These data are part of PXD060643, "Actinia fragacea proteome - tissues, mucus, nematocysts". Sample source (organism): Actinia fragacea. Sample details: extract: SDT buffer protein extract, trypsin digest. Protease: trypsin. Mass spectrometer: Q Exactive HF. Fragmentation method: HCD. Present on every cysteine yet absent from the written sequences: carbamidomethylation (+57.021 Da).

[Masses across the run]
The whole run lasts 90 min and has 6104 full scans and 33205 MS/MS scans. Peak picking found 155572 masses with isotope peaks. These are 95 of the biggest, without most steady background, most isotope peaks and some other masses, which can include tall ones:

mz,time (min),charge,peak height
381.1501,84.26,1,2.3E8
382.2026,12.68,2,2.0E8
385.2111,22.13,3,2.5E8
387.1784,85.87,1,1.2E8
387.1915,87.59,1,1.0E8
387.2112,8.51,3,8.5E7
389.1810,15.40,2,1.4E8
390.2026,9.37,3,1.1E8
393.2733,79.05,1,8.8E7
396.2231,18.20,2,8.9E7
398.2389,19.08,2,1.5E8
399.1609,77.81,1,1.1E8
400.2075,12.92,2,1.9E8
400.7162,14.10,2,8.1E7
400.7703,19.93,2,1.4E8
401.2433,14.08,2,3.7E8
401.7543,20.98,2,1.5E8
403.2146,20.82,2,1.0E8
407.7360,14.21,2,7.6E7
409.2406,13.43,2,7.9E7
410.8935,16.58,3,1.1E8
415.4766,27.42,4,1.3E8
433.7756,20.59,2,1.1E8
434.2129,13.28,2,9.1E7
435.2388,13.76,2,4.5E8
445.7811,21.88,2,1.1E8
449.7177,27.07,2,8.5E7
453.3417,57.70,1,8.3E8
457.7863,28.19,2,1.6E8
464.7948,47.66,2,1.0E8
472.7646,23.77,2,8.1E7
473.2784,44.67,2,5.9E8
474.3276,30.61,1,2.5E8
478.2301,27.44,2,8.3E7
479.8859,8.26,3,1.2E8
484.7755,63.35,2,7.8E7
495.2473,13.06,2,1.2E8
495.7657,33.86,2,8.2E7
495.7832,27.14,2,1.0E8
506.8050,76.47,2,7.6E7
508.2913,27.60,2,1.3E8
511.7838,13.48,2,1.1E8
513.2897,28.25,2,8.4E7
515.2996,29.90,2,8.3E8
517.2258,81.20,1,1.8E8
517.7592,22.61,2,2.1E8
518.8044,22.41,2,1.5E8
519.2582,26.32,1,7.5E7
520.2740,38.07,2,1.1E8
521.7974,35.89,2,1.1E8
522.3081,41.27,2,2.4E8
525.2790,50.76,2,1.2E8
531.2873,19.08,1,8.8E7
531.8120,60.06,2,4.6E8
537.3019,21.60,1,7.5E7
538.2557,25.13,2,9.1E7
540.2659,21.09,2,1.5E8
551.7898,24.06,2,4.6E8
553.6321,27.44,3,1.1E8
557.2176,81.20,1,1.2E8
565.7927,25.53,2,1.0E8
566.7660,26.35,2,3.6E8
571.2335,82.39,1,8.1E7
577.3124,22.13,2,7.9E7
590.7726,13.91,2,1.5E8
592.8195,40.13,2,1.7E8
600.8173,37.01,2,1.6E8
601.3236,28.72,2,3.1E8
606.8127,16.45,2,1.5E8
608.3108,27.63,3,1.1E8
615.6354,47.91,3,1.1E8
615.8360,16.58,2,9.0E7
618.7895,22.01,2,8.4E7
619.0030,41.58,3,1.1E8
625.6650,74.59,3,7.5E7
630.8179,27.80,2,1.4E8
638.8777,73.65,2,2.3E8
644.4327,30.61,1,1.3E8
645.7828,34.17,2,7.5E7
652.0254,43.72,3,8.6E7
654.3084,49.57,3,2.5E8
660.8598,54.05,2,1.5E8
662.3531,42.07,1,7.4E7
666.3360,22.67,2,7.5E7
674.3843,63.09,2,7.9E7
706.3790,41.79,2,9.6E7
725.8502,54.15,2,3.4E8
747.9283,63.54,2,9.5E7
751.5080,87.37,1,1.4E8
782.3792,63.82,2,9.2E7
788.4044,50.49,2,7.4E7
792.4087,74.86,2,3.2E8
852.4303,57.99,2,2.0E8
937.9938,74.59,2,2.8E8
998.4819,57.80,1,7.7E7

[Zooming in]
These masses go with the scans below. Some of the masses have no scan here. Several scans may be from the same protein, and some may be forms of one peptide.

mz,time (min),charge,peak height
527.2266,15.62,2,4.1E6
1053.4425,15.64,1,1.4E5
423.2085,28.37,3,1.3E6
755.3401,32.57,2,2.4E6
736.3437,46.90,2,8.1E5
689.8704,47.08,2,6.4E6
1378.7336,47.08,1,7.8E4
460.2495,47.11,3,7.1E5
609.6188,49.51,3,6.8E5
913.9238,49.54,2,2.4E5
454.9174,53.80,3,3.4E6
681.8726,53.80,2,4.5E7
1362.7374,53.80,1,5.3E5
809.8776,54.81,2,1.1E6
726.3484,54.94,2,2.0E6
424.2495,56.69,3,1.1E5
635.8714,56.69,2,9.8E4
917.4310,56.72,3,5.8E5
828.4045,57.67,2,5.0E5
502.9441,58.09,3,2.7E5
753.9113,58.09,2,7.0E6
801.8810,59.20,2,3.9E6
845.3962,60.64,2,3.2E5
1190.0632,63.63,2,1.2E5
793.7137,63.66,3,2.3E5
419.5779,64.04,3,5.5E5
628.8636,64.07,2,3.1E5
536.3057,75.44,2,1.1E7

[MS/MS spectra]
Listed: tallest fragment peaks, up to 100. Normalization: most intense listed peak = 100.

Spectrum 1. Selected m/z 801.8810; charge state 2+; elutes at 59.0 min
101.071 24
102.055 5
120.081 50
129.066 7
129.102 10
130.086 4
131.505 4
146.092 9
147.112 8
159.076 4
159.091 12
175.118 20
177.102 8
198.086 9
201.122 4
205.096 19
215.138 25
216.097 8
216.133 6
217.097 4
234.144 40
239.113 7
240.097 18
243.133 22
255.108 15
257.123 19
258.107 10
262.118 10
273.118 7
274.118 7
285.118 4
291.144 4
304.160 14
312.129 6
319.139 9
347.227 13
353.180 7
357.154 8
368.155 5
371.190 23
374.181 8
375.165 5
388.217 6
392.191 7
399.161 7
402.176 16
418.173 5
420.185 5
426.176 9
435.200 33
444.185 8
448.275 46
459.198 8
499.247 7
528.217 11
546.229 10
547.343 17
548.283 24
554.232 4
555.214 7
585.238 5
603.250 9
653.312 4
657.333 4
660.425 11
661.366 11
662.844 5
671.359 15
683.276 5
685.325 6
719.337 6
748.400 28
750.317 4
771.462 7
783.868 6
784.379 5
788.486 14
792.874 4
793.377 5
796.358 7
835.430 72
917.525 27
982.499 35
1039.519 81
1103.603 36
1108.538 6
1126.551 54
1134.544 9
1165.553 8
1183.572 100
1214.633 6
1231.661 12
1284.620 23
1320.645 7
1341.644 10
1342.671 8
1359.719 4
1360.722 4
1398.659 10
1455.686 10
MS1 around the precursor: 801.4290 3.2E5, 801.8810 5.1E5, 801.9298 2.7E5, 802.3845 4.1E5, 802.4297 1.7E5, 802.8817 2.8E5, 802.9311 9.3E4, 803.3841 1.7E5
Fragment assignments: imm. E (102.055); imm. F (120.081); internal GT (159.076); y1 (175.118); a2 (177.102); internal GGT-18 (198.086); internal SL (201.122); b2 (205.096); internal GGT (216.097); b3 (262.118); internal GGGT (273.118); a4 (291.144); y2 (304.160); b4 (319.139); a5 (392.191); b5-18 (402.176); y3-17 (418.173); b5 (420.185); y3 (435.200); b6-18 (459.198); b7-18 (546.229); y4 (548.283); b8-18 (603.250); y5 (661.366); y15-18^2 (719.337); y6 (748.400); b9-18 (750.317); prec-18^2 (792.874); prec-18^2 isotope (793.377); y7 (835.430); y8 (982.499); y9 (1039.519); y10-18 (1108.538); y10 (1126.551); y11-18 (1165.553); y11 (1183.572); y12 (1284.620); y13 (1341.644); y14 (1398.659); y15 (1455.686)
Peptide call: FGGGTGSGFSSLLMER
ID confidence: 0.99
From: Tubulin alpha chain (LOC116296994, A0A6P8HZX0, Actinia tenebrosa)

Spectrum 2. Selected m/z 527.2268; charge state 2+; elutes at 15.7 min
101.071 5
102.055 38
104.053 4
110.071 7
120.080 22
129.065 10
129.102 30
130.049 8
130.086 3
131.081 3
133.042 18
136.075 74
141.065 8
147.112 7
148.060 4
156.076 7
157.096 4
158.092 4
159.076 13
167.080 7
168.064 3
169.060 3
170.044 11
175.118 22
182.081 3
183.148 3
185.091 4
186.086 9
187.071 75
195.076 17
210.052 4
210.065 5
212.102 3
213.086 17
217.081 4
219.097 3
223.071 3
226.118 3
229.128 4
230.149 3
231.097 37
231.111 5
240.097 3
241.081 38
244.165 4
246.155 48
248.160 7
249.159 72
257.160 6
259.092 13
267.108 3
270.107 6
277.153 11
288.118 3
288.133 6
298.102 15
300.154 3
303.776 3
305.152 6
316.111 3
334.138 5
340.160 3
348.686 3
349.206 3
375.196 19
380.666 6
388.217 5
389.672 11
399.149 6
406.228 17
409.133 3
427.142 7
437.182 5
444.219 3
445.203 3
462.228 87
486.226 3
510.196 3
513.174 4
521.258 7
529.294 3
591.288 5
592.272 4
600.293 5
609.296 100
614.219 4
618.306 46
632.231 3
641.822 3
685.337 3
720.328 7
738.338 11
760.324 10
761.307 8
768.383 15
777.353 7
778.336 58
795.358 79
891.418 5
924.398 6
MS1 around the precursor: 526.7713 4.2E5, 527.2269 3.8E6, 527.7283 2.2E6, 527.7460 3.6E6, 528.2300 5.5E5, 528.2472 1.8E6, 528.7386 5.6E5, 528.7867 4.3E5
Fragment assignments: a1 (102.055); imm. F (120.080); y1-17 (158.092); internal EG-28 (159.076); internal EG-18 (169.060); y1 (175.118); internal EG (187.071); internal SE (217.081); y2-17 (229.128); a2 (231.097); b2-18 (241.081); y2 (246.155); b2 (259.092); a3 (288.118); b3-18 (298.102); y5^2 (305.152); b3 (316.111); internal GEF (334.138); y3 (375.196); y7-17^2 (389.672); b4-18 (427.142); y4-18 (444.219); y4-17 (445.203); y4 (462.228); y5-18 (591.288); y5-17 (592.272); y5 (609.296); y6-18 (720.328); y6 (738.338); y7-18 (777.353); y7-17 (778.336); y7 (795.358); y8 (924.398)
Peptide call: EEGEFSEAR
ID confidence: 0.99
From: Tubulin alpha chain (LOC116296994, A0A6P8HZX0, Actinia tenebrosa)

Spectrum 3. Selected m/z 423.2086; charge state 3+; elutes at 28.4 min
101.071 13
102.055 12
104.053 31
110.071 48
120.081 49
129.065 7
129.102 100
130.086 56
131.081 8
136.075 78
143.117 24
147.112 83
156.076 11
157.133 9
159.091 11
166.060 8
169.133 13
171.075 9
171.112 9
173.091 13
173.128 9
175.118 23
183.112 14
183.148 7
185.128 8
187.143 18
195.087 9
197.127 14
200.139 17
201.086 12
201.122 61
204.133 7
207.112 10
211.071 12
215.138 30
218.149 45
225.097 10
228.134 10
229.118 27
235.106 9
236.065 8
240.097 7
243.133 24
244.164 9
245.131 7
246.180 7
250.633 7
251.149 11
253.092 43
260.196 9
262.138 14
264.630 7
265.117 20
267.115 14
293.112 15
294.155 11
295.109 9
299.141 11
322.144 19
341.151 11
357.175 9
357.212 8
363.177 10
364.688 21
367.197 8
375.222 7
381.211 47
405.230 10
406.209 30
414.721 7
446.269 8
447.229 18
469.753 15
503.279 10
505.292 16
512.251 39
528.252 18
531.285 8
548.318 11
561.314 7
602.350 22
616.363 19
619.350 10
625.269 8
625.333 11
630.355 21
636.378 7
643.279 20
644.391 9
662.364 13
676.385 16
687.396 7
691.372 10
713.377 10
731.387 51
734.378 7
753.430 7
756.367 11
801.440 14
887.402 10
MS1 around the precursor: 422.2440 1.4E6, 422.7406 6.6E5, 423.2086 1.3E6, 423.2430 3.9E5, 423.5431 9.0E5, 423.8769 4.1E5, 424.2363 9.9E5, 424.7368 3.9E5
Fragment assignments: imm. M (104.053); imm. H (110.071); imm. F (120.081); y1-18 (129.102); y1-17 (130.086); imm. Y (136.075); y1 (147.112); y2-18 (200.139); y2-17 (201.122); y2 (218.149); a2 (225.097); b2 (253.092); b4^2 (264.630); b5^2 (322.144); b3-18 (363.177); y3 (381.211); y4 (512.251); b4 (528.252); b5-18 (625.269); y5 (625.333); b5 (643.279); b6 (756.367); b7 (887.402)
Peptide call: DHKFDLMYAK
ID confidence: 0.99
From: Tubulin alpha chain (LOC116296994, A0A6P8HZX0, Actinia tenebrosa)

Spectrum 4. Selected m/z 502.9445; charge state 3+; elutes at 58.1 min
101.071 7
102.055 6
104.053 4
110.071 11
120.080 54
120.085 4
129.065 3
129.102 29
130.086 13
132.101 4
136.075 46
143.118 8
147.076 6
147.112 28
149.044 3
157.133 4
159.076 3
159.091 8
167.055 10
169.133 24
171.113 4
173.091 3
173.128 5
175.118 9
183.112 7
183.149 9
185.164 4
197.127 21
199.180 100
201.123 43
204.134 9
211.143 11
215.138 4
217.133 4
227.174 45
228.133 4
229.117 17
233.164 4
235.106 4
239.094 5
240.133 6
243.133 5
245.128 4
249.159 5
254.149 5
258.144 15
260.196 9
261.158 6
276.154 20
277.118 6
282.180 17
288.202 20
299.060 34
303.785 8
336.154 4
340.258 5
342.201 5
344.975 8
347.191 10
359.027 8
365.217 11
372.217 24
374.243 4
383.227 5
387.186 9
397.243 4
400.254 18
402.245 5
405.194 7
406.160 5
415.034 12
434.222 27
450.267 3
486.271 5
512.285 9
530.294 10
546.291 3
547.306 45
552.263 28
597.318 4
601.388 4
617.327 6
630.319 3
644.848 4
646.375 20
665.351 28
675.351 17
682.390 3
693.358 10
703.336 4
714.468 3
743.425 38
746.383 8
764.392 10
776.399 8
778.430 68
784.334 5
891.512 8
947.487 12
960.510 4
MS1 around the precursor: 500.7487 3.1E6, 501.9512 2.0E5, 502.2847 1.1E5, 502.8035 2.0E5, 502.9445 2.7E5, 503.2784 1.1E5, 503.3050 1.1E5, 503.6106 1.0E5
Fragment assignments: imm. E (102.055); imm. F (120.080); y1-18 (129.102); y1-17 (130.086); imm. Y (136.075); y1 (147.112); a2 (217.133); b2 (245.128); y2-18 (258.144); y2 (276.154); internal PLA (282.180); internal ATY (336.154); y3 (347.191); y7^2 (372.217); internal PLAT (383.227); internal PVIS (397.243); y4 (434.222); b5-18 (512.285); b5 (530.294); internal PLATY (546.291); y5 (547.306); internal PVISAE (597.318); internal PLATYA (617.327); y6 (646.375); b6-18 (675.351); b6 (693.358); y7 (743.425); b7-18 (746.383); b7 (764.392); b9 (960.510)
Peptide call: FPLATYAPVISAEK
ID confidence: 0.99
From: Tubulin alpha chain (LOC116296994, A0A6P8HZX0, Actinia tenebrosa)

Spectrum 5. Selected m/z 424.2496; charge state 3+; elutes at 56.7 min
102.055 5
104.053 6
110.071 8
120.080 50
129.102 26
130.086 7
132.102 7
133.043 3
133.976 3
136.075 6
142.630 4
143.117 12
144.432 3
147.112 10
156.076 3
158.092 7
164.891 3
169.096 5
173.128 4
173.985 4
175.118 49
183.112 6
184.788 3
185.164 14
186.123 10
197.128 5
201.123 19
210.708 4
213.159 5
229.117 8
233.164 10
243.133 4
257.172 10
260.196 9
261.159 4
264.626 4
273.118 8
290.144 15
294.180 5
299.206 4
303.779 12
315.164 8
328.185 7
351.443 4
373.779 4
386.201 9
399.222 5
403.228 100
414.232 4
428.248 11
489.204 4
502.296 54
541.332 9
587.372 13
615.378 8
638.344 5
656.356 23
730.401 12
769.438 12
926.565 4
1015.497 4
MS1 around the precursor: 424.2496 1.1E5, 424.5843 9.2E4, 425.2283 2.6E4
Fragment assignments: imm. E (102.055); y1-17 (158.092); b2-17 (169.096); y1 (175.118); internal LV-28 (185.164); b2 (186.123); internal ID-28 (201.123); internal LV (213.159); internal ID (229.117); internal EL (243.133); y2-17 (273.118); y2 (290.144); b3 (315.164); internal DLV (328.185); y3-17 (386.201); y3 (403.228); b4 (428.248); y4 (502.296); b5 (541.332); y5 (615.378); b6-18 (638.344); b6 (656.356); y6 (730.401); b7 (769.438)
Peptide call: GKELIDLVLDR
ID confidence: 0.99
From: Tubulin alpha chain (LOC116296994, A0A6P8HZX0, Actinia tenebrosa)

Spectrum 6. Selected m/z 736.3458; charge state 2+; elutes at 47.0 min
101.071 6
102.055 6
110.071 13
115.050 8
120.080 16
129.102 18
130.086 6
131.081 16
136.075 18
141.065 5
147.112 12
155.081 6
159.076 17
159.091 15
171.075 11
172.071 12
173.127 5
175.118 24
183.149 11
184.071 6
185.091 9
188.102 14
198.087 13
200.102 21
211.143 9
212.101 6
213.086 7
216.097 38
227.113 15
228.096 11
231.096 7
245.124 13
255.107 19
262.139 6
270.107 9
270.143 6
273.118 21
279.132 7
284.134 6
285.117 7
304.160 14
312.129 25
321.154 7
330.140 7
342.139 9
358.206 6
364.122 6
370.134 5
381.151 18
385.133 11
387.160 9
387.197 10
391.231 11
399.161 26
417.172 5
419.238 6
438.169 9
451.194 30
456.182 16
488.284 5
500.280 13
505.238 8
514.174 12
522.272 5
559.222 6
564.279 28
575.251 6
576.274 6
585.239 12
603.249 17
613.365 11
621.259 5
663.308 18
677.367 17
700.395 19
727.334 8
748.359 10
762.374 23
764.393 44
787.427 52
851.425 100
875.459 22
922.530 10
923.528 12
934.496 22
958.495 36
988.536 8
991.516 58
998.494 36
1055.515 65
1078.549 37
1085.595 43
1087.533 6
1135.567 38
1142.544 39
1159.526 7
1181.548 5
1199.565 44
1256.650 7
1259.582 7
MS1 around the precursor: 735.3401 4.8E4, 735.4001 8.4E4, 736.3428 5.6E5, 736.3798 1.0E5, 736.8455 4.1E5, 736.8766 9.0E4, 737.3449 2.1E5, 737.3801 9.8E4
Against scan 1, this peptide measures about 131.07 Da lighter. Shared peaks include scan 1's y1 and y2. Shifted by that mass: scan 1's y8 to 851.425 (y7 here).
Fragment assignments: imm. E (102.055); b2 (115.050); imm. F (120.080); b3 (172.071); y1 (175.118); internal GGT-18 (198.087); internal GGT (216.097); a4 (245.124); b4-18 (255.107); b4 (273.118); y2 (304.160); b5-18 (312.129); b5 (330.140); y3-64 (387.197); b6-18 (399.161); b6 (417.172); y3 (451.194); b7-18 (456.182); y4-64 (500.280); y4 (564.279); b8-18 (603.249); y5-64 (613.365); b8 (621.259); y5 (677.367); y6-64 (700.395); prec-18^2 (727.334); y6 (764.393); y7-64 (787.427); y7 (851.425); y8-64 (934.496); y9-64 (991.516); y8 (998.494); y9 (1055.515); y10-64 (1078.549); y11-64 (1135.567); y10 (1142.544); y11-18 (1181.548); y11 (1199.565)
Peptide call: GGGTGSGFSSLLM[Oxidation]ER
ID confidence: 0.99
From: Tubulin alpha chain (LOC116296994, A0A6P8HZX0, Actinia tenebrosa)

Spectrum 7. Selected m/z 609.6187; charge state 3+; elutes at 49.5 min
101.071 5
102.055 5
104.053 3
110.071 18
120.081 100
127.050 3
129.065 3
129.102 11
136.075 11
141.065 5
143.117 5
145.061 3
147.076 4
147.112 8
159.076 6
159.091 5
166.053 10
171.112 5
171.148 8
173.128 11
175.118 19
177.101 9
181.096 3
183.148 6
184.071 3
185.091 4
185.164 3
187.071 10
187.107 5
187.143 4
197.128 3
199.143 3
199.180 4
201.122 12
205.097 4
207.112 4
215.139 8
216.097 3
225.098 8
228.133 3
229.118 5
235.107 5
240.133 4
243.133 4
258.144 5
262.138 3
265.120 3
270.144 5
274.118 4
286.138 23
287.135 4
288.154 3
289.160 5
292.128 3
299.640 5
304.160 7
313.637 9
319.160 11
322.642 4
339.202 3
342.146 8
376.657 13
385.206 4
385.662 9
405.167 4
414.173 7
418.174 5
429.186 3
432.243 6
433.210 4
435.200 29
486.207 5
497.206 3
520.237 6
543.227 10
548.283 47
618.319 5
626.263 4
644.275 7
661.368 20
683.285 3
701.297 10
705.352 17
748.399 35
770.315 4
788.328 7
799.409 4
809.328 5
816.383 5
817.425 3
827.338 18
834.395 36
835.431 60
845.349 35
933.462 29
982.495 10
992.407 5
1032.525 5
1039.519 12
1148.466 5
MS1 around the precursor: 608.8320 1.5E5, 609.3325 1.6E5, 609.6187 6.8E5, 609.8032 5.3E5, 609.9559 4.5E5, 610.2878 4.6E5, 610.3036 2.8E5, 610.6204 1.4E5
Relative to scan 1, this peptide measures about 224.09 Da heavier. Recurring here: that scan's y2, y3, y4, y5, y6, y7, y8 and y9. Moved by the same mass: that scan's b2 to 429.186 (b4 here), b3 to 486.207 (b5 here), b4 to 543.227 (b6 here), b5 to 644.275 (b7 here).
Fragment assignments: imm. E (102.055); imm. M (104.053); imm. H (110.071); imm. F (120.081); internal GS-18 (127.050); internal GT-18 (141.065); internal GS (145.061); internal GT (159.076); internal SL-28 (173.128); y1 (175.118); internal FG-28 (177.101); internal SL (201.122); internal FG (205.097); internal SF-28 (207.112); internal GGT (216.097); b2 (225.098); internal SF (235.107); internal SSL-18 (270.144); internal SFG-18 (274.118); y2-17 (287.135); internal SSL (288.154); internal SFG (292.128); y2 (304.160); b7-18^2 (313.637); b7^2 (322.642); b8-18^2 (342.146); b9-18^2 (385.662); b10-18^2 (414.173); y3-17 (418.174); b4 (429.186); y3 (435.200); b5 (486.207); b6 (543.227); y4 (548.283); b7-18 (626.263); b7 (644.275); y5 (661.368); b8-18 (683.285); b8 (701.297); y6 (748.399); b9-18 (770.315); b9 (788.328); y7-18 (817.425); b10-18 (827.338); y7 (835.431); b10 (845.349); y8 (982.495); y9 (1039.519); b13-18 (1148.466)
Peptide call: HSFGGGTGSGFSSLLMER
ID confidence: 0.99
From: Tubulin alpha chain (LOC116296994, A0A6P8HZX0, Actinia tenebrosa)

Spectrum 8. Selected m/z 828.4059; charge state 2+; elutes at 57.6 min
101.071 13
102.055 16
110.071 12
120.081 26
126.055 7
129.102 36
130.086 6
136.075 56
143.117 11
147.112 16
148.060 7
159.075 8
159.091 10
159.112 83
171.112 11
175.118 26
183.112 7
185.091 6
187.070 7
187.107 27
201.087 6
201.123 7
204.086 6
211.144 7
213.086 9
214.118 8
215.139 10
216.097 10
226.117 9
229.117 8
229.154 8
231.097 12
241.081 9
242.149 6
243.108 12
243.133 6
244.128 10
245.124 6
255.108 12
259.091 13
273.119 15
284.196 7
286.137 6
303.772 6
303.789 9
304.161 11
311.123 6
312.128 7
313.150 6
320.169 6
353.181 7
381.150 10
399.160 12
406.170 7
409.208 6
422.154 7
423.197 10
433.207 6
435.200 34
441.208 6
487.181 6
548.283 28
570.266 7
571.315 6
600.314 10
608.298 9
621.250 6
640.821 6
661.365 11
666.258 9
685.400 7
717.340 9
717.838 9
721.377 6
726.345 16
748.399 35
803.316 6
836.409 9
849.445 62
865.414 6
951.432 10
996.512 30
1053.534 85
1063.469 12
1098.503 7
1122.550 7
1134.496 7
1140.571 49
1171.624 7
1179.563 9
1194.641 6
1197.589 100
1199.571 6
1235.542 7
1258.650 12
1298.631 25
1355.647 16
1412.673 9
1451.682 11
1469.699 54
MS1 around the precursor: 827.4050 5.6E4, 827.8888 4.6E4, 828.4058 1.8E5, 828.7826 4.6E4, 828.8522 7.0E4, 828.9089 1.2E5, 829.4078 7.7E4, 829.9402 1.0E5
Fragment assignments: imm. E (102.055); imm. F (120.081); internal GT (159.075); a2 (159.112); y1 (175.118); internal SL-18 (183.112); b2 (187.107); internal SL (201.123); internal VGG (214.118); internal GGT (216.097); b3-18 (226.117); b3 (244.128); internal GGGT (273.119); y2 (304.161); y3 (435.200); b6-18 (441.208); y4 (548.283); y12-18^2 (640.821); y5 (661.365); y15-18^2 (726.345); y6 (748.399); y7 (849.445); y8 (996.512); y9 (1053.534); y10-18 (1122.550); y10 (1140.571); y11 (1197.589); y12 (1298.631); y13 (1355.647); y14 (1412.673); y15-18 (1451.682); y15 (1469.699)
Peptide call: SVGGGTGSGFTSLLMER
ID confidence: 0.99
From: a variant or close relative of Tubulin alpha chain (LOC116296994, A0A6P8HZX0, Actinia tenebrosa)

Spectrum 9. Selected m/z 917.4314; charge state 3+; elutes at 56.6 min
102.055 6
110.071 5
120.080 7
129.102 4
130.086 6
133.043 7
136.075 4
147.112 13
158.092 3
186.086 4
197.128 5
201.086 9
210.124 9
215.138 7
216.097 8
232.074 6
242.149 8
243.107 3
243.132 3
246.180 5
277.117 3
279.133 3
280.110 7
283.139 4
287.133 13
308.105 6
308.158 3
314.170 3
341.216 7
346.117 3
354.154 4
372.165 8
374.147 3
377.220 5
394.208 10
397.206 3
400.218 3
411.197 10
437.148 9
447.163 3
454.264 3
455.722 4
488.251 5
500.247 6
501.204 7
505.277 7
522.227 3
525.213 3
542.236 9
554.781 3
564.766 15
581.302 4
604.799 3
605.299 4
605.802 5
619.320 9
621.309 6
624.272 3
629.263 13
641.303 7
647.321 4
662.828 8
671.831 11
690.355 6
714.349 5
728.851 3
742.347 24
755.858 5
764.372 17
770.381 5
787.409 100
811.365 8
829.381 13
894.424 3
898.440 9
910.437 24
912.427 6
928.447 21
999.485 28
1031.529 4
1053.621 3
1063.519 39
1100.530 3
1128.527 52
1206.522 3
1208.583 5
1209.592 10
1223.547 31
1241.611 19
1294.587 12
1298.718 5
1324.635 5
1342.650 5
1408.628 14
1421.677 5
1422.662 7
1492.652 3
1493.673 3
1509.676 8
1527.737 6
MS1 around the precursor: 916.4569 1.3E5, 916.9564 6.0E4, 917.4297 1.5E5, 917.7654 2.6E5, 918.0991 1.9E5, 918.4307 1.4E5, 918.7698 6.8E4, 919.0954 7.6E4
Fragment assignments: imm. E (102.055); imm. H (110.071); imm. F (120.080); y1-18 (129.102); y1-17 (130.086); imm. C(cam) (133.043); imm. Y (136.075); y1 (147.112); internal NA-28 (158.092); internal NA (186.086); internal IT-18 (197.128); internal AE (201.086); internal IT (215.138); internal TN (216.097); internal AC (232.074); internal QL (242.149); internal NQ (243.107); internal EI (243.132); y2 (246.180); internal FE (277.117); internal CF-28 (280.110); internal PAN (283.139); internal TNA (287.133); internal CF (308.105); internal AEI (314.170); internal NAC (346.117); b3-18 (354.154); b3 (372.165); internal NQM (374.147); y3 (377.220); y7^2 (394.208); internal ITNA (400.218); internal PANQ (411.197); internal CFE (437.148); internal TNAC (447.163); b8-18^2 (455.722); y4-17 (488.251); b9^2 (500.247); b4 (501.204); y4 (505.277); internal PANQM (542.236); b10^2 (564.766); y5 (619.320); b11^2 (621.309); b5 (629.263); internal PANQMV (641.303); b12-18^2 (662.828); b12^2 (671.831); y6 (690.355); a6 (714.349); b13^2 (728.851); b6 (742.347); b14-17^2 (755.858); b14^2 (764.372); y7-17 (770.381); y7 (787.409); b7-18 (811.365); b7 (829.381); y8-18 (898.440); b8-18 (910.437); b8 (928.447); b9 (999.485); y9 (1063.519); a10 (1100.530); b10 (1128.527); y10-17 (1206.522); y10 (1223.547); b11 (1241.611); y11 (1294.587); b12-18 (1324.635); b12 (1342.650); y12 (1408.628); y13-17 (1492.652); y13 (1509.676); b14 (1527.737)
Peptide call: AYHEQLSVAEITNACFEPANQMVK
ID confidence: 0.99
From: Tubulin alpha chain (LOC116296994, A0A6P8HZX0, Actinia tenebrosa)

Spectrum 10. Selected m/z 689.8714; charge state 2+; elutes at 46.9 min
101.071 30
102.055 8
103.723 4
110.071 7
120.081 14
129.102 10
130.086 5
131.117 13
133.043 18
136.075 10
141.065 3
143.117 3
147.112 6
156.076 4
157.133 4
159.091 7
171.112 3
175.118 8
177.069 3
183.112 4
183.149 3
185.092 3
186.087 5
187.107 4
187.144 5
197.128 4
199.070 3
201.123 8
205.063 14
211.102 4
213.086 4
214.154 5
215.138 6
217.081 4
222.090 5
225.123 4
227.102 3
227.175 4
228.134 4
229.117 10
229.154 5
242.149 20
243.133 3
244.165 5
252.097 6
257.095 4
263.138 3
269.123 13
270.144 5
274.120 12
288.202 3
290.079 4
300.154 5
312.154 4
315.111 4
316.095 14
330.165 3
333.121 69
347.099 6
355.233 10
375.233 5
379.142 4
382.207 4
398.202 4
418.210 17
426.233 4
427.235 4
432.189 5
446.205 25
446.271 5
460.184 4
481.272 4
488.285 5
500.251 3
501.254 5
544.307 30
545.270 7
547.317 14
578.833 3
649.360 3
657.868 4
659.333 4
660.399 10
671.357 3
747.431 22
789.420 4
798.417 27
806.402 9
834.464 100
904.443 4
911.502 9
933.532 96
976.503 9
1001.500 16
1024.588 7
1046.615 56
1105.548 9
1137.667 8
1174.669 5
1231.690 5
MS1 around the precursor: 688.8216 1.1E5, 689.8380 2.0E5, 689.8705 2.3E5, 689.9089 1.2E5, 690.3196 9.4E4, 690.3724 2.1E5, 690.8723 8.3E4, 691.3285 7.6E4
Fragment assignments: imm. Q (101.071); b2-64 (141.065); y1 (175.118); a2 (177.069); internal SI-18 (183.112); internal GQ (186.087); internal VS (187.107); internal IT-28 (187.144); internal IT-18 (197.128); internal SI (201.123); b2 (205.063); internal QI-28 (214.154); internal IT (215.138); internal QI (242.149); b3-64 (269.123); y2 (288.202); b3-18 (315.111); b3-17 (316.095); b3 (333.121); y3 (375.233); b4-64 (382.207); a4 (418.210); b4 (446.205); y4 (446.271); b5-64 (481.272); b5 (545.270); y5 (547.317); y11-18^2 (578.833); prec-64^2 (657.868); y6 (660.399); y7 (747.431); y8 (834.464); y9 (933.532); y10 (1046.615); y11 (1174.669); y12 (1231.690)
Peptide call: M[Oxidation]GQIVSSITASLR
ID confidence: 0.99
From: a variant or close relative of Tubulin alpha chain (LOC116296994, A0A6P8HZX0, Actinia tenebrosa)

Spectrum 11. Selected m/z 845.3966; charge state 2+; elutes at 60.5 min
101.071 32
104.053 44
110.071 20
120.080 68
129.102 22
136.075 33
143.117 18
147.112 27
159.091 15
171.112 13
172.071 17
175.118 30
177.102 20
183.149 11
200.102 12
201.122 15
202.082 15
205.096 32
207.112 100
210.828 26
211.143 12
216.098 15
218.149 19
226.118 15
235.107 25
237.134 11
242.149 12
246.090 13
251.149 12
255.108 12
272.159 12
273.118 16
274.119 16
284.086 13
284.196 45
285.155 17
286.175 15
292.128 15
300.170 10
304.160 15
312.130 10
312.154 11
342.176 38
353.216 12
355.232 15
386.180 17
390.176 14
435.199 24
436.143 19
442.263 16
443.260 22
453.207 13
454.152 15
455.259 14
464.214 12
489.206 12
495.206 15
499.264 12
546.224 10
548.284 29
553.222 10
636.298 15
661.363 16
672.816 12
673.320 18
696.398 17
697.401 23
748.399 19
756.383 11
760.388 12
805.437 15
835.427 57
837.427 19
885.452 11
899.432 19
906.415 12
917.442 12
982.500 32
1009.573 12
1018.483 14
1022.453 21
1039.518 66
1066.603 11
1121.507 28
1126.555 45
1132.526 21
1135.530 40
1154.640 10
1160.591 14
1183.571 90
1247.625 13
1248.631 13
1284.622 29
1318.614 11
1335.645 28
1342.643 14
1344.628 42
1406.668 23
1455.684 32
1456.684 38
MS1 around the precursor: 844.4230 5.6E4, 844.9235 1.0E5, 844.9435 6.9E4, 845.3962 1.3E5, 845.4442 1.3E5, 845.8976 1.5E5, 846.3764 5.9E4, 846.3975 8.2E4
Relative to scan 1, the neutral mass is about 87.03 Da heavier. Shared peaks include that scan's y6, y7, y8, y9, y10, y11, y12 and y15. Moved by the same mass: scan 1's b2 to 292.128 (b3 here).
Fragment assignments: imm. M (104.053); imm. F (120.080); internal GGG (172.071); y1 (175.118); internal GSG (202.082); a2 (207.112); internal GGT (216.098); b2 (235.107); internal GGGT (273.118); b3-18 (274.119); b3 (292.128); y2 (304.160); y3 (435.199); b6-18 (489.206); b7-18 (546.224); y4 (548.284); y5 (661.363); y6 (748.399); y7 (835.427); y8 (982.500); y9 (1039.518); y10 (1126.555); y11 (1183.571); y12 (1284.622); y15 (1455.684); y15 isotope (1456.684)
Peptide call: SFGGGTGSGFSSLLMER
ID confidence: 0.99
From: Tubulin alpha chain (LOC116296994, A0A6P8HZX0, Actinia tenebrosa)

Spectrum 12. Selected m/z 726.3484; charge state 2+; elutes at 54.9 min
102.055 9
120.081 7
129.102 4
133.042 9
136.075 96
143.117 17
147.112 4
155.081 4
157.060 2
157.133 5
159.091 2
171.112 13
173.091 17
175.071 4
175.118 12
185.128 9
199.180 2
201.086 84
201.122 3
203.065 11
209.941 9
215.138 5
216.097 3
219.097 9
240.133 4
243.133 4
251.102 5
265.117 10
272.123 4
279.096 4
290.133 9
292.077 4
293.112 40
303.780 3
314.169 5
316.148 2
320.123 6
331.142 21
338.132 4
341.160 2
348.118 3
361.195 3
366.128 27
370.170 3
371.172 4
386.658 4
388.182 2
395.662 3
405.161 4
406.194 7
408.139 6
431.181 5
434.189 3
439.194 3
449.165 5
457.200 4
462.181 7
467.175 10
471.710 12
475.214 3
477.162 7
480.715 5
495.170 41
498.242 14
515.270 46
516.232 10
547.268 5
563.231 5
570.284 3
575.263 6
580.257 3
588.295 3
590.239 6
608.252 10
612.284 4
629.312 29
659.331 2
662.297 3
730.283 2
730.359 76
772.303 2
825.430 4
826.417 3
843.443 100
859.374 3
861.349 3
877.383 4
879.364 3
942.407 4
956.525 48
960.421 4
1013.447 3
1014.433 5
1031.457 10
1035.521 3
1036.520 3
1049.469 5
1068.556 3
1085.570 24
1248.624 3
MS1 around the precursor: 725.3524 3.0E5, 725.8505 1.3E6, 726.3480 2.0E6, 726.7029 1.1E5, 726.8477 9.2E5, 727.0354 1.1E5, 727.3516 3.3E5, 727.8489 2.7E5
Fragment assignments: imm. E (102.055); imm. C(cam) (133.042); a2 (143.117); b2 (171.112); y2-18 (201.086); y2 (219.097); y3-18 (272.123); y3 (290.133); b3 (331.142); a4 (434.189); b4 (462.181); a5 (547.268); b5 (575.263); b6 (662.297); b8-18 (859.374); b8 (877.383); b9-18 (960.421); b10-18 (1031.457); b10 (1049.469)
Peptide call: AVCMLSNTTAIAEA
ID confidence: 0.99
From: Tubulin alpha chain (LOC116296994, A0A6P8HZX0, Actinia tenebrosa)

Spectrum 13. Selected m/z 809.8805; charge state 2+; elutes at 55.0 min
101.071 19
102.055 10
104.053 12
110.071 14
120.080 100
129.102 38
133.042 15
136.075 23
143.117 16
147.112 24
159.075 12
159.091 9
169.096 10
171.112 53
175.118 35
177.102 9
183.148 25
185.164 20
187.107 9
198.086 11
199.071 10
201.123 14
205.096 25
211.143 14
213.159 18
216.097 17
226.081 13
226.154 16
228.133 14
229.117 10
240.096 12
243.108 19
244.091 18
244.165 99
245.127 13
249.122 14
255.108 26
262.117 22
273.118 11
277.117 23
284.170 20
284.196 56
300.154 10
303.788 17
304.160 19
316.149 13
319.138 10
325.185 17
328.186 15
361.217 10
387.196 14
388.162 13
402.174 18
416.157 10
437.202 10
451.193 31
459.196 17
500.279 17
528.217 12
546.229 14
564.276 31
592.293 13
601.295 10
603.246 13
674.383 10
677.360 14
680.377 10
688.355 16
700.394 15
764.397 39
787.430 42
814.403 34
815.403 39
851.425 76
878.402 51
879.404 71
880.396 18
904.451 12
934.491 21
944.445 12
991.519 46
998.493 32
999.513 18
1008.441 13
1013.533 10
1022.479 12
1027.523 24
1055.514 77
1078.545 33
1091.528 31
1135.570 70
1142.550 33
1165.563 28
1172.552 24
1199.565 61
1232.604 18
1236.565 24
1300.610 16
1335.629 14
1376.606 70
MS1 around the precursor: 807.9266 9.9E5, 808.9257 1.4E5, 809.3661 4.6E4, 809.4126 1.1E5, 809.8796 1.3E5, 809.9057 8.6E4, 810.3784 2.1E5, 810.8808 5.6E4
Relative to scan 1, the neutral mass is about 16.00 Da heavier. The peaks in common include that scan's b2, b3, b4, y1 and y2. Shifted by that mass: scan 1's y3 to 451.193, y4 to 564.276, y5 to 677.360, y6 to 764.397, y7 to 851.425.
Fragment assignments: imm. E (102.055); imm. M (104.053); imm. F (120.080); y1 (175.118); a2 (177.102); internal GGT-18 (198.086); b2 (205.096); internal GGT (216.097); b3 (262.117); internal GGGT (273.118); y2 (304.160); b4 (319.138); y3-64 (387.196); b5-18 (402.174); y3 (451.193); b6-18 (459.196); y4-64 (500.279); b7-18 (546.229); y4 (564.276); b8-18 (603.246); y5 (677.360); y6-64 (700.394); y6 (764.397); y7-64 (787.430); y7 (851.425); y8-64 (934.491); y9-64 (991.519); y8 (998.493); y9 (1055.514); y10-64 (1078.545); y11-64 (1135.570); y10 (1142.550); y11 (1199.565); y12 (1300.610)
Peptide call: FGGGTGSGFSSLLM[Oxidation]ER
ID confidence: 0.99
From: Tubulin alpha chain (LOC116296994, A0A6P8HZX0, Actinia tenebrosa)

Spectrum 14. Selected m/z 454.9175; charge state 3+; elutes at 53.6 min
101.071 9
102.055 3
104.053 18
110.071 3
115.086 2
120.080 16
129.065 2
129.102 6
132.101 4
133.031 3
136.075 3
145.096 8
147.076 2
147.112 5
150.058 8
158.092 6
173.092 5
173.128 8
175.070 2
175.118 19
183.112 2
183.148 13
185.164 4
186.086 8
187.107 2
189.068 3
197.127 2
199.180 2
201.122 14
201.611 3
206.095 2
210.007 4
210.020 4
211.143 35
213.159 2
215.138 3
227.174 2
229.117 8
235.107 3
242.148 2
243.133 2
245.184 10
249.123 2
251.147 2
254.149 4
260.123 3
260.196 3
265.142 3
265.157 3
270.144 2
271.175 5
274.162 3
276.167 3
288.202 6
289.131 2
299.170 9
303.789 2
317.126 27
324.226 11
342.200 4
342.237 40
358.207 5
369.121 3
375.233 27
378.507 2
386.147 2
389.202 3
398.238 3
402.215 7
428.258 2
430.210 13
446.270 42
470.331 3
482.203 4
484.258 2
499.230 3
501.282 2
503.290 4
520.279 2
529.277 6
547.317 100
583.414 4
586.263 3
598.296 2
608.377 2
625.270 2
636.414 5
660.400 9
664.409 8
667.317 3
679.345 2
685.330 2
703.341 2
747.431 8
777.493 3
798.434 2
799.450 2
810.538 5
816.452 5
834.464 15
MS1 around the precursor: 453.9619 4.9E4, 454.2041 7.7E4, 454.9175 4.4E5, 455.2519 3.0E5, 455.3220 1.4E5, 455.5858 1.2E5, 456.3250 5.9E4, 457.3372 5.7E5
Compared with scan 10, this peptide measures about 16.00 Da lighter. The peaks in common include that scan's y1, y2, y3, y4, y5, y6, y7 and y8. Moved by the same mass: scan 10's b2 to 189.068, b3 to 317.126, b4 to 430.210, b5 to 529.277.
Fragment assignments: imm. Q (101.071); imm. M (104.053); internal TA-28 (145.096); internal SS-28 (147.076); y1-17 (158.092); internal TA (173.092); internal SI-28 (173.128); internal SS (175.070); y1 (175.118); internal SI-18 (183.112); internal IV-28 (185.164); internal GQ (186.086); internal VS (187.107); b2 (189.068); internal IT-18 (197.127); internal SI (201.122); internal IV (213.159); internal IT (215.138); internal QI (242.148); internal TAS (260.123); y5-18^2 (265.157); y2-17 (271.175); y5^2 (274.162); y2 (288.202); a3 (289.131); internal GQI (299.170); b3 (317.126); y3-17 (358.207); y3 (375.233); internal SSIT (389.202); internal GQIV (398.238); a4 (402.215); y4-18 (428.258); b4 (430.210); y4 (446.270); a5 (501.282); b5 (529.277); y5 (547.317); b6-18 (598.296); y6 (660.400); b7-18 (685.330); b7 (703.341); y7 (747.431); y8-18 (816.452); y8 (834.464)
Peptide call: MGQIVSSITASLR
ID confidence: 0.99
From: a variant or close relative of Tubulin alpha chain (LOC116296994, A0A6P8HZX0, Actinia tenebrosa)

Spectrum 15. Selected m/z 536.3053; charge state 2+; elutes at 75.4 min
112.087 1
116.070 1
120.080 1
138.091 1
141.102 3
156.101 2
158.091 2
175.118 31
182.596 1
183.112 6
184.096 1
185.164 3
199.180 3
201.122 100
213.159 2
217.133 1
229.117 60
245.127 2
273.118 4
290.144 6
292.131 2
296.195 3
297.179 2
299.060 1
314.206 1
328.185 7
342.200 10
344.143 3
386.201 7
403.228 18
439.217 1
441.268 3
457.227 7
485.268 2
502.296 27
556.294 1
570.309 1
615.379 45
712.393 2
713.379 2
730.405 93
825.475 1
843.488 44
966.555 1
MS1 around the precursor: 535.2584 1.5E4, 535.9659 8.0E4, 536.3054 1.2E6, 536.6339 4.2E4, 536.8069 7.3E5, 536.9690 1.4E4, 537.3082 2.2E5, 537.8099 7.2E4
Fragment assignments: imm. R-17 (112.087); y1-17 (158.091); y1 (175.118); internal LV-28 (185.164); a2 (201.122); internal LV (213.159); b2 (229.117); y2-17 (273.118); y2 (290.144); a3 (314.206); internal DLV (328.185); b3 (342.200); y3-17 (386.201); y3 (403.228); b4-18 (439.217); internal IDLV (441.268); b4 (457.227); y4-17 (485.268); y4 (502.296); b5 (570.309); y5 (615.379); y6-18 (712.393); y6-17 (713.379); y6 (730.405); y7-18 (825.475); y7 (843.488)
Peptide call: DLIDLVLDR
ID confidence: 0.99
From: a variant or close relative of Tubulin alpha chain (LOC116296994, A0A6P8HZX0, Actinia tenebrosa)

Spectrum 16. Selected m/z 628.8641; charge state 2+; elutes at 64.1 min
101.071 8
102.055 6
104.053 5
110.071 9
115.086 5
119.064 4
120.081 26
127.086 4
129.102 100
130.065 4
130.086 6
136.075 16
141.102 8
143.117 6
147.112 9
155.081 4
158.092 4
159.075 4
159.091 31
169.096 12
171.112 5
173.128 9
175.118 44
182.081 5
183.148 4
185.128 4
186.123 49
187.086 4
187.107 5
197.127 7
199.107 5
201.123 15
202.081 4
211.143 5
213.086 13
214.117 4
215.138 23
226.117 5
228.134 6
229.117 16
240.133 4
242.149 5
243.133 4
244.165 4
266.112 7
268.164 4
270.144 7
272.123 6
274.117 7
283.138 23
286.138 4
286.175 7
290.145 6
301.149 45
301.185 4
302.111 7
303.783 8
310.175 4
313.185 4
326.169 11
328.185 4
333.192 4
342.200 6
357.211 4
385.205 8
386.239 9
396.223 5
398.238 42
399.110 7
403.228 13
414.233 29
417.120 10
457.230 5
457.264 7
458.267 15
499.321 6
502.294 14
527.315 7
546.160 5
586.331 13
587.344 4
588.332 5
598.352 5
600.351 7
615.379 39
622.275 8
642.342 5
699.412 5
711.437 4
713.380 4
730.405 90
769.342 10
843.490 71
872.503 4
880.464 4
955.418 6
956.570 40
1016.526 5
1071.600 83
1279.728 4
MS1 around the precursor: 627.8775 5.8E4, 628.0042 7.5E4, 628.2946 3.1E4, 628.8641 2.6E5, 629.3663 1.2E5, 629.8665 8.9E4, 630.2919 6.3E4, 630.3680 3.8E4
Compared with scan 15, this peptide measures about 185.12 Da heavier. Shared peaks include that scan's y1, y2, y3, y4, y5, y6 and y7. Moved by the same mass: scan 15's b2 to 414.233 (b4 here), b3 to 527.315 (b5 here), b4 to 642.342 (b6 here).
Fragment assignments: y1-17 (158.092); b2-17 (169.096); y1 (175.118); b2 (186.123); internal DL-28 (201.123); internal DL (229.117); b3-18 (283.138); y2 (290.145); b3 (301.149); internal DLV (328.185); internal DLI (342.200); internal KDL (357.211); a4 (386.239); b4-18 (396.223); y3 (403.228); b4 (414.233); internal DLID (457.230); a5 (499.321); y4 (502.294); b5 (527.315); y5-17 (598.352); y10^2 (600.351); y5 (615.379); b6 (642.342); y6-17 (713.380); y6 (730.405); y7 (843.490); y8 (956.570); y9 (1071.600)
Peptide call: GKDLIDLVLDR
ID confidence: 0.99
From: a variant or close relative of Tubulin alpha chain (LOC116296994, A0A6P8HZX0, Actinia tenebrosa)

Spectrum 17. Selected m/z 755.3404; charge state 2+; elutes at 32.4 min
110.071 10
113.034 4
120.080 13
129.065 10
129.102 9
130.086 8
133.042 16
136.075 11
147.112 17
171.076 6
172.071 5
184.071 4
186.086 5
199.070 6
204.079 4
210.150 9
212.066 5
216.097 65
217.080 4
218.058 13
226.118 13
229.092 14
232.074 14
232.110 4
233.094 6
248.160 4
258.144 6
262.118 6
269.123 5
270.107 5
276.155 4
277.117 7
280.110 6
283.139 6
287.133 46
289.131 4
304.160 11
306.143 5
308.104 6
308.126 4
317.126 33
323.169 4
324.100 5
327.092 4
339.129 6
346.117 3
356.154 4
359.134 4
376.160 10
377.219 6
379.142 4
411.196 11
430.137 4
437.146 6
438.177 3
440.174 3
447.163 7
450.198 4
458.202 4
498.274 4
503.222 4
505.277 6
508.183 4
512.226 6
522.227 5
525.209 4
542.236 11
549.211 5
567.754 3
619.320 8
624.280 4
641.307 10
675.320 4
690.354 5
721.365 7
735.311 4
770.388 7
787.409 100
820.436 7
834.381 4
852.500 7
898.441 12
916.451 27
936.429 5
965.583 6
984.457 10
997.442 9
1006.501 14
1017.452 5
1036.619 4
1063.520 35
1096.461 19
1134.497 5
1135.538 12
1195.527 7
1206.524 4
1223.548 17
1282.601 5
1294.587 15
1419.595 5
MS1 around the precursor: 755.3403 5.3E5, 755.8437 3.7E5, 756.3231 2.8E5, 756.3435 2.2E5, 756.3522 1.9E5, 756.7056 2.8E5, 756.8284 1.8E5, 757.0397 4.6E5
Relative to scan 9, the neutral mass is about 1240.61 Da lighter. Recurring here: that scan's y3, y4, y5, y6, y7, y9, y10 and y11. Moved by the same mass: that scan's b14 to 287.133 (b3 here).
Fragment assignments: imm. F (120.080); y1-18 (129.102); y1-17 (130.086); imm. C(cam) (133.042); y1 (147.112); internal NA (186.086); b2-17 (199.070); internal AC-28 (204.079); b2 (216.097); internal AC (232.074); b3-18 (269.123); b3-17 (270.107); internal FE (277.117); internal CF-28 (280.110); internal PAN (283.139); b3 (287.133); internal CF (308.104); internal NAC (346.117); y3 (377.219); internal ACF (379.142); internal PANQ (411.196); b4-17 (430.137); internal CFE (437.146); b4 (447.163); y4 (505.277); internal ACFE (508.183); internal PANQM (542.236); y5 (619.320); internal PANQMV (641.307); y6 (690.354); y7-17 (770.388); y7 (787.409); y8-18 (898.441); y8 (916.451); y9 (1063.520); y10-17 (1206.524); y10 (1223.548); y11 (1294.587)
Peptide call: TNACFEPANQMVK
ID confidence: 0.99
From: Tubulin alpha chain (LOC116296994, A0A6P8HZX0, Actinia tenebrosa)

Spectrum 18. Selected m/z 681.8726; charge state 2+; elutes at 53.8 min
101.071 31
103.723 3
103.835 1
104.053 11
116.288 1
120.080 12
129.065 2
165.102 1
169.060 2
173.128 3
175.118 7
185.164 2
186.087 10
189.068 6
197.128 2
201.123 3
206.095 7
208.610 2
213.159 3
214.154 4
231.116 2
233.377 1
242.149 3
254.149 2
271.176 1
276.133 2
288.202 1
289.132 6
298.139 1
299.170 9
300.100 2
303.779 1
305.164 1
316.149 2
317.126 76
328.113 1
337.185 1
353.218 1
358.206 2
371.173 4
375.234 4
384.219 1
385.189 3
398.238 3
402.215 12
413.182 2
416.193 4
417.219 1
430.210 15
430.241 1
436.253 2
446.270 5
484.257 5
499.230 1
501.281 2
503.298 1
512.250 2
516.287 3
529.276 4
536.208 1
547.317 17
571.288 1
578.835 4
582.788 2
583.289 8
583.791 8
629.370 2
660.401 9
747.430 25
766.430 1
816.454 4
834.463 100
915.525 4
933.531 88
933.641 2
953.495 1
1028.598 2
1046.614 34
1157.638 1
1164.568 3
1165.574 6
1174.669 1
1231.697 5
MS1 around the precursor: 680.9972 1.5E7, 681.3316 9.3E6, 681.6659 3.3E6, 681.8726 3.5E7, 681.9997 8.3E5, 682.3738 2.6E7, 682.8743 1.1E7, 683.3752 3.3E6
The same neutral mass as scan 14, in a different charge state and at about the same time. Recurring here: that scan's y1, y2, y3, y4, y5, y6, y7 and y8.
Fragment assignments: imm. Q (101.071); imm. M (104.053); internal SI-28 (173.128); y1 (175.118); internal IV-28 (185.164); internal GQ (186.087); b2 (189.068); internal SI (201.123); internal IV (213.159); internal QI-28 (214.154); internal QI (242.149); y2-17 (271.176); y2 (288.202); a3 (289.132); internal GQI (299.170); b3-17 (300.100); b3 (317.126); y3-17 (358.206); y3 (375.234); internal GQIV (398.238); a4 (402.215); b4-17 (413.182); b4 (430.210); y4 (446.270); a5 (501.281); b5-17 (512.250); b5 (529.276); y5 (547.317); y11-18^2 (578.835); y6 (660.401); y7 (747.430); y8-18 (816.454); y8 (834.463); y9-18 (915.525); y9 (933.531); y10-18 (1028.598); y10 (1046.614); y11-17 (1157.638); y11 (1174.669); y12 (1231.697)
Peptide call: MGQIVSSITASLR
ID confidence: 0.99
From: a variant or close relative of Tubulin alpha chain (LOC116296994, A0A6P8HZX0, Actinia tenebrosa)

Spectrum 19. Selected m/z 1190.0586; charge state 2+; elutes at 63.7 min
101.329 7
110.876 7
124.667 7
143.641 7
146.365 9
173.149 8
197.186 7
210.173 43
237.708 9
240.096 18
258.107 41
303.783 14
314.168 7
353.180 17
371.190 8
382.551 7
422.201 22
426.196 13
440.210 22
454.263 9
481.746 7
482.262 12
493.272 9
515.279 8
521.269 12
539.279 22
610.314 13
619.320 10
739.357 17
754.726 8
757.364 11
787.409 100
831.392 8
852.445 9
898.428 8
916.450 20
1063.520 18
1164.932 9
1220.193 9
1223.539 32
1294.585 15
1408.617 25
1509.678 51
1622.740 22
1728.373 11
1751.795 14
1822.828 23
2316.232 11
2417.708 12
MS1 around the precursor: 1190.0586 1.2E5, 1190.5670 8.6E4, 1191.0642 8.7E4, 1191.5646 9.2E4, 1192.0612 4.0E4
Against scan 9, the neutral mass is about 371.17 Da lighter. The peaks in common include that scan's y5, y7, y9, y10, y11, y12 and y13. Shifted by that mass: scan 9's b10 to 757.364 (b7 here).
Fragment assignments: b2-18 (240.096); b2 (258.107); internal AEI (314.168); b3-18 (353.180); b3 (371.190); b4-18 (440.210); b5-18 (539.279); b6-18 (610.314); y5 (619.320); b7-18 (739.357); b7 (757.364); y7 (787.409); b8-18 (852.445); y8-18 (898.428); y8 (916.450); y9 (1063.520); y10 (1223.539); y11 (1294.585); y12 (1408.617); y13 (1509.678); y14 (1622.740); y15 (1751.795); y16 (1822.828)
Peptide call: EQLSVAEITNACFEPANQMVK
ID confidence: 0.90
From: Tubulin alpha chain (LOC116296994, A0A6P8HZX0, Actinia tenebrosa)

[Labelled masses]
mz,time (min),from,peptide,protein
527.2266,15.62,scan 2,EEGEFSEAR,Tubulin alpha chain (A0A6P8HZX0)
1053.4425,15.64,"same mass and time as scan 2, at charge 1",EEGEFSEAR,Tubulin alpha chain (A0A6P8HZX0)
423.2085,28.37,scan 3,DHKFDLMYAK,Tubulin alpha chain (A0A6P8HZX0)
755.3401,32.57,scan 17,TNACFEPANQMVK,Tubulin alpha chain (A0A6P8HZX0)
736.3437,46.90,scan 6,GGGTGSGFSSLLM[Oxidation]ER,Tubulin alpha chain (A0A6P8HZX0)
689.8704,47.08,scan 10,M[Oxidation]GQIVSSITASLR,a variant or close relative of Tubulin alpha chain (A0A6P8HZX0)
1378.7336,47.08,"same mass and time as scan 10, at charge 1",M[Oxidation]GQIVSSITASLR,a variant or close relative of Tubulin alpha chain (A0A6P8HZX0)
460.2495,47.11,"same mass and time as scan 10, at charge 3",M[Oxidation]GQIVSSITASLR,a variant or close relative of Tubulin alpha chain (A0A6P8HZX0)
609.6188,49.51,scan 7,HSFGGGTGSGFSSLLMER,Tubulin alpha chain (A0A6P8HZX0)
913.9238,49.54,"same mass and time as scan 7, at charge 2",HSFGGGTGSGFSSLLMER,Tubulin alpha chain (A0A6P8HZX0)
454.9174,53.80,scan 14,MGQIVSSITASLR,a variant or close relative of Tubulin alpha chain (A0A6P8HZX0)
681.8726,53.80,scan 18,MGQIVSSITASLR,a variant or close relative of Tubulin alpha chain (A0A6P8HZX0)
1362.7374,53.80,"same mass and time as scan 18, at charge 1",MGQIVSSITASLR,a variant or close relative of Tubulin alpha chain (A0A6P8HZX0)
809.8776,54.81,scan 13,FGGGTGSGFSSLLM[Oxidation]ER,Tubulin alpha chain (A0A6P8HZX0)
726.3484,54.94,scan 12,AVCMLSNTTAIAEA,Tubulin alpha chain (A0A6P8HZX0)
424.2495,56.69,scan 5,GKELIDLVLDR,Tubulin alpha chain (A0A6P8HZX0)
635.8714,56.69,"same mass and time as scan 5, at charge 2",GKELIDLVLDR,Tubulin alpha chain (A0A6P8HZX0)
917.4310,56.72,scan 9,AYHEQLSVAEITNACFEPANQMVK,Tubulin alpha chain (A0A6P8HZX0)
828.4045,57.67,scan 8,SVGGGTGSGFTSLLMER,a variant or close relative of Tubulin alpha chain (A0A6P8HZX0)
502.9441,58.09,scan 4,FPLATYAPVISAEK,Tubulin alpha chain (A0A6P8HZX0)
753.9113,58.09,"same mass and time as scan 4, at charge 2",FPLATYAPVISAEK,Tubulin alpha chain (A0A6P8HZX0)
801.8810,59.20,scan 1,FGGGTGSGFSSLLMER,Tubulin alpha chain (A0A6P8HZX0)
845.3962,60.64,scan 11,SFGGGTGSGFSSLLMER,Tubulin alpha chain (A0A6P8HZX0)
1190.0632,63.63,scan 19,EQLSVAEITNACFEPANQMVK,Tubulin alpha chain (A0A6P8HZX0)
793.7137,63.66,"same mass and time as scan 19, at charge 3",EQLSVAEITNACFEPANQMVK,Tubulin alpha chain (A0A6P8HZX0)
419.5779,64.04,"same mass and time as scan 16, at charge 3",GKDLIDLVLDR,a variant or close relative of Tubulin alpha chain (A0A6P8HZX0)
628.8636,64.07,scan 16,GKDLIDLVLDR,a variant or close relative of Tubulin alpha chain (A0A6P8HZX0)
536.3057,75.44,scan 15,DLIDLVLDR,a variant or close relative of Tubulin alpha chain (A0A6P8HZX0)

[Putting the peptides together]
- Scans 1, 2, 3, 4, 5, 6, 7, 8, 9, 10, 11, 12, 13, 14, 15, 16, 17, 18 and 19: 16 peptides of Tubulin alpha chain (LOC116296994, A0A6P8HZX0, Actinia tenebrosa) or of its close relatives.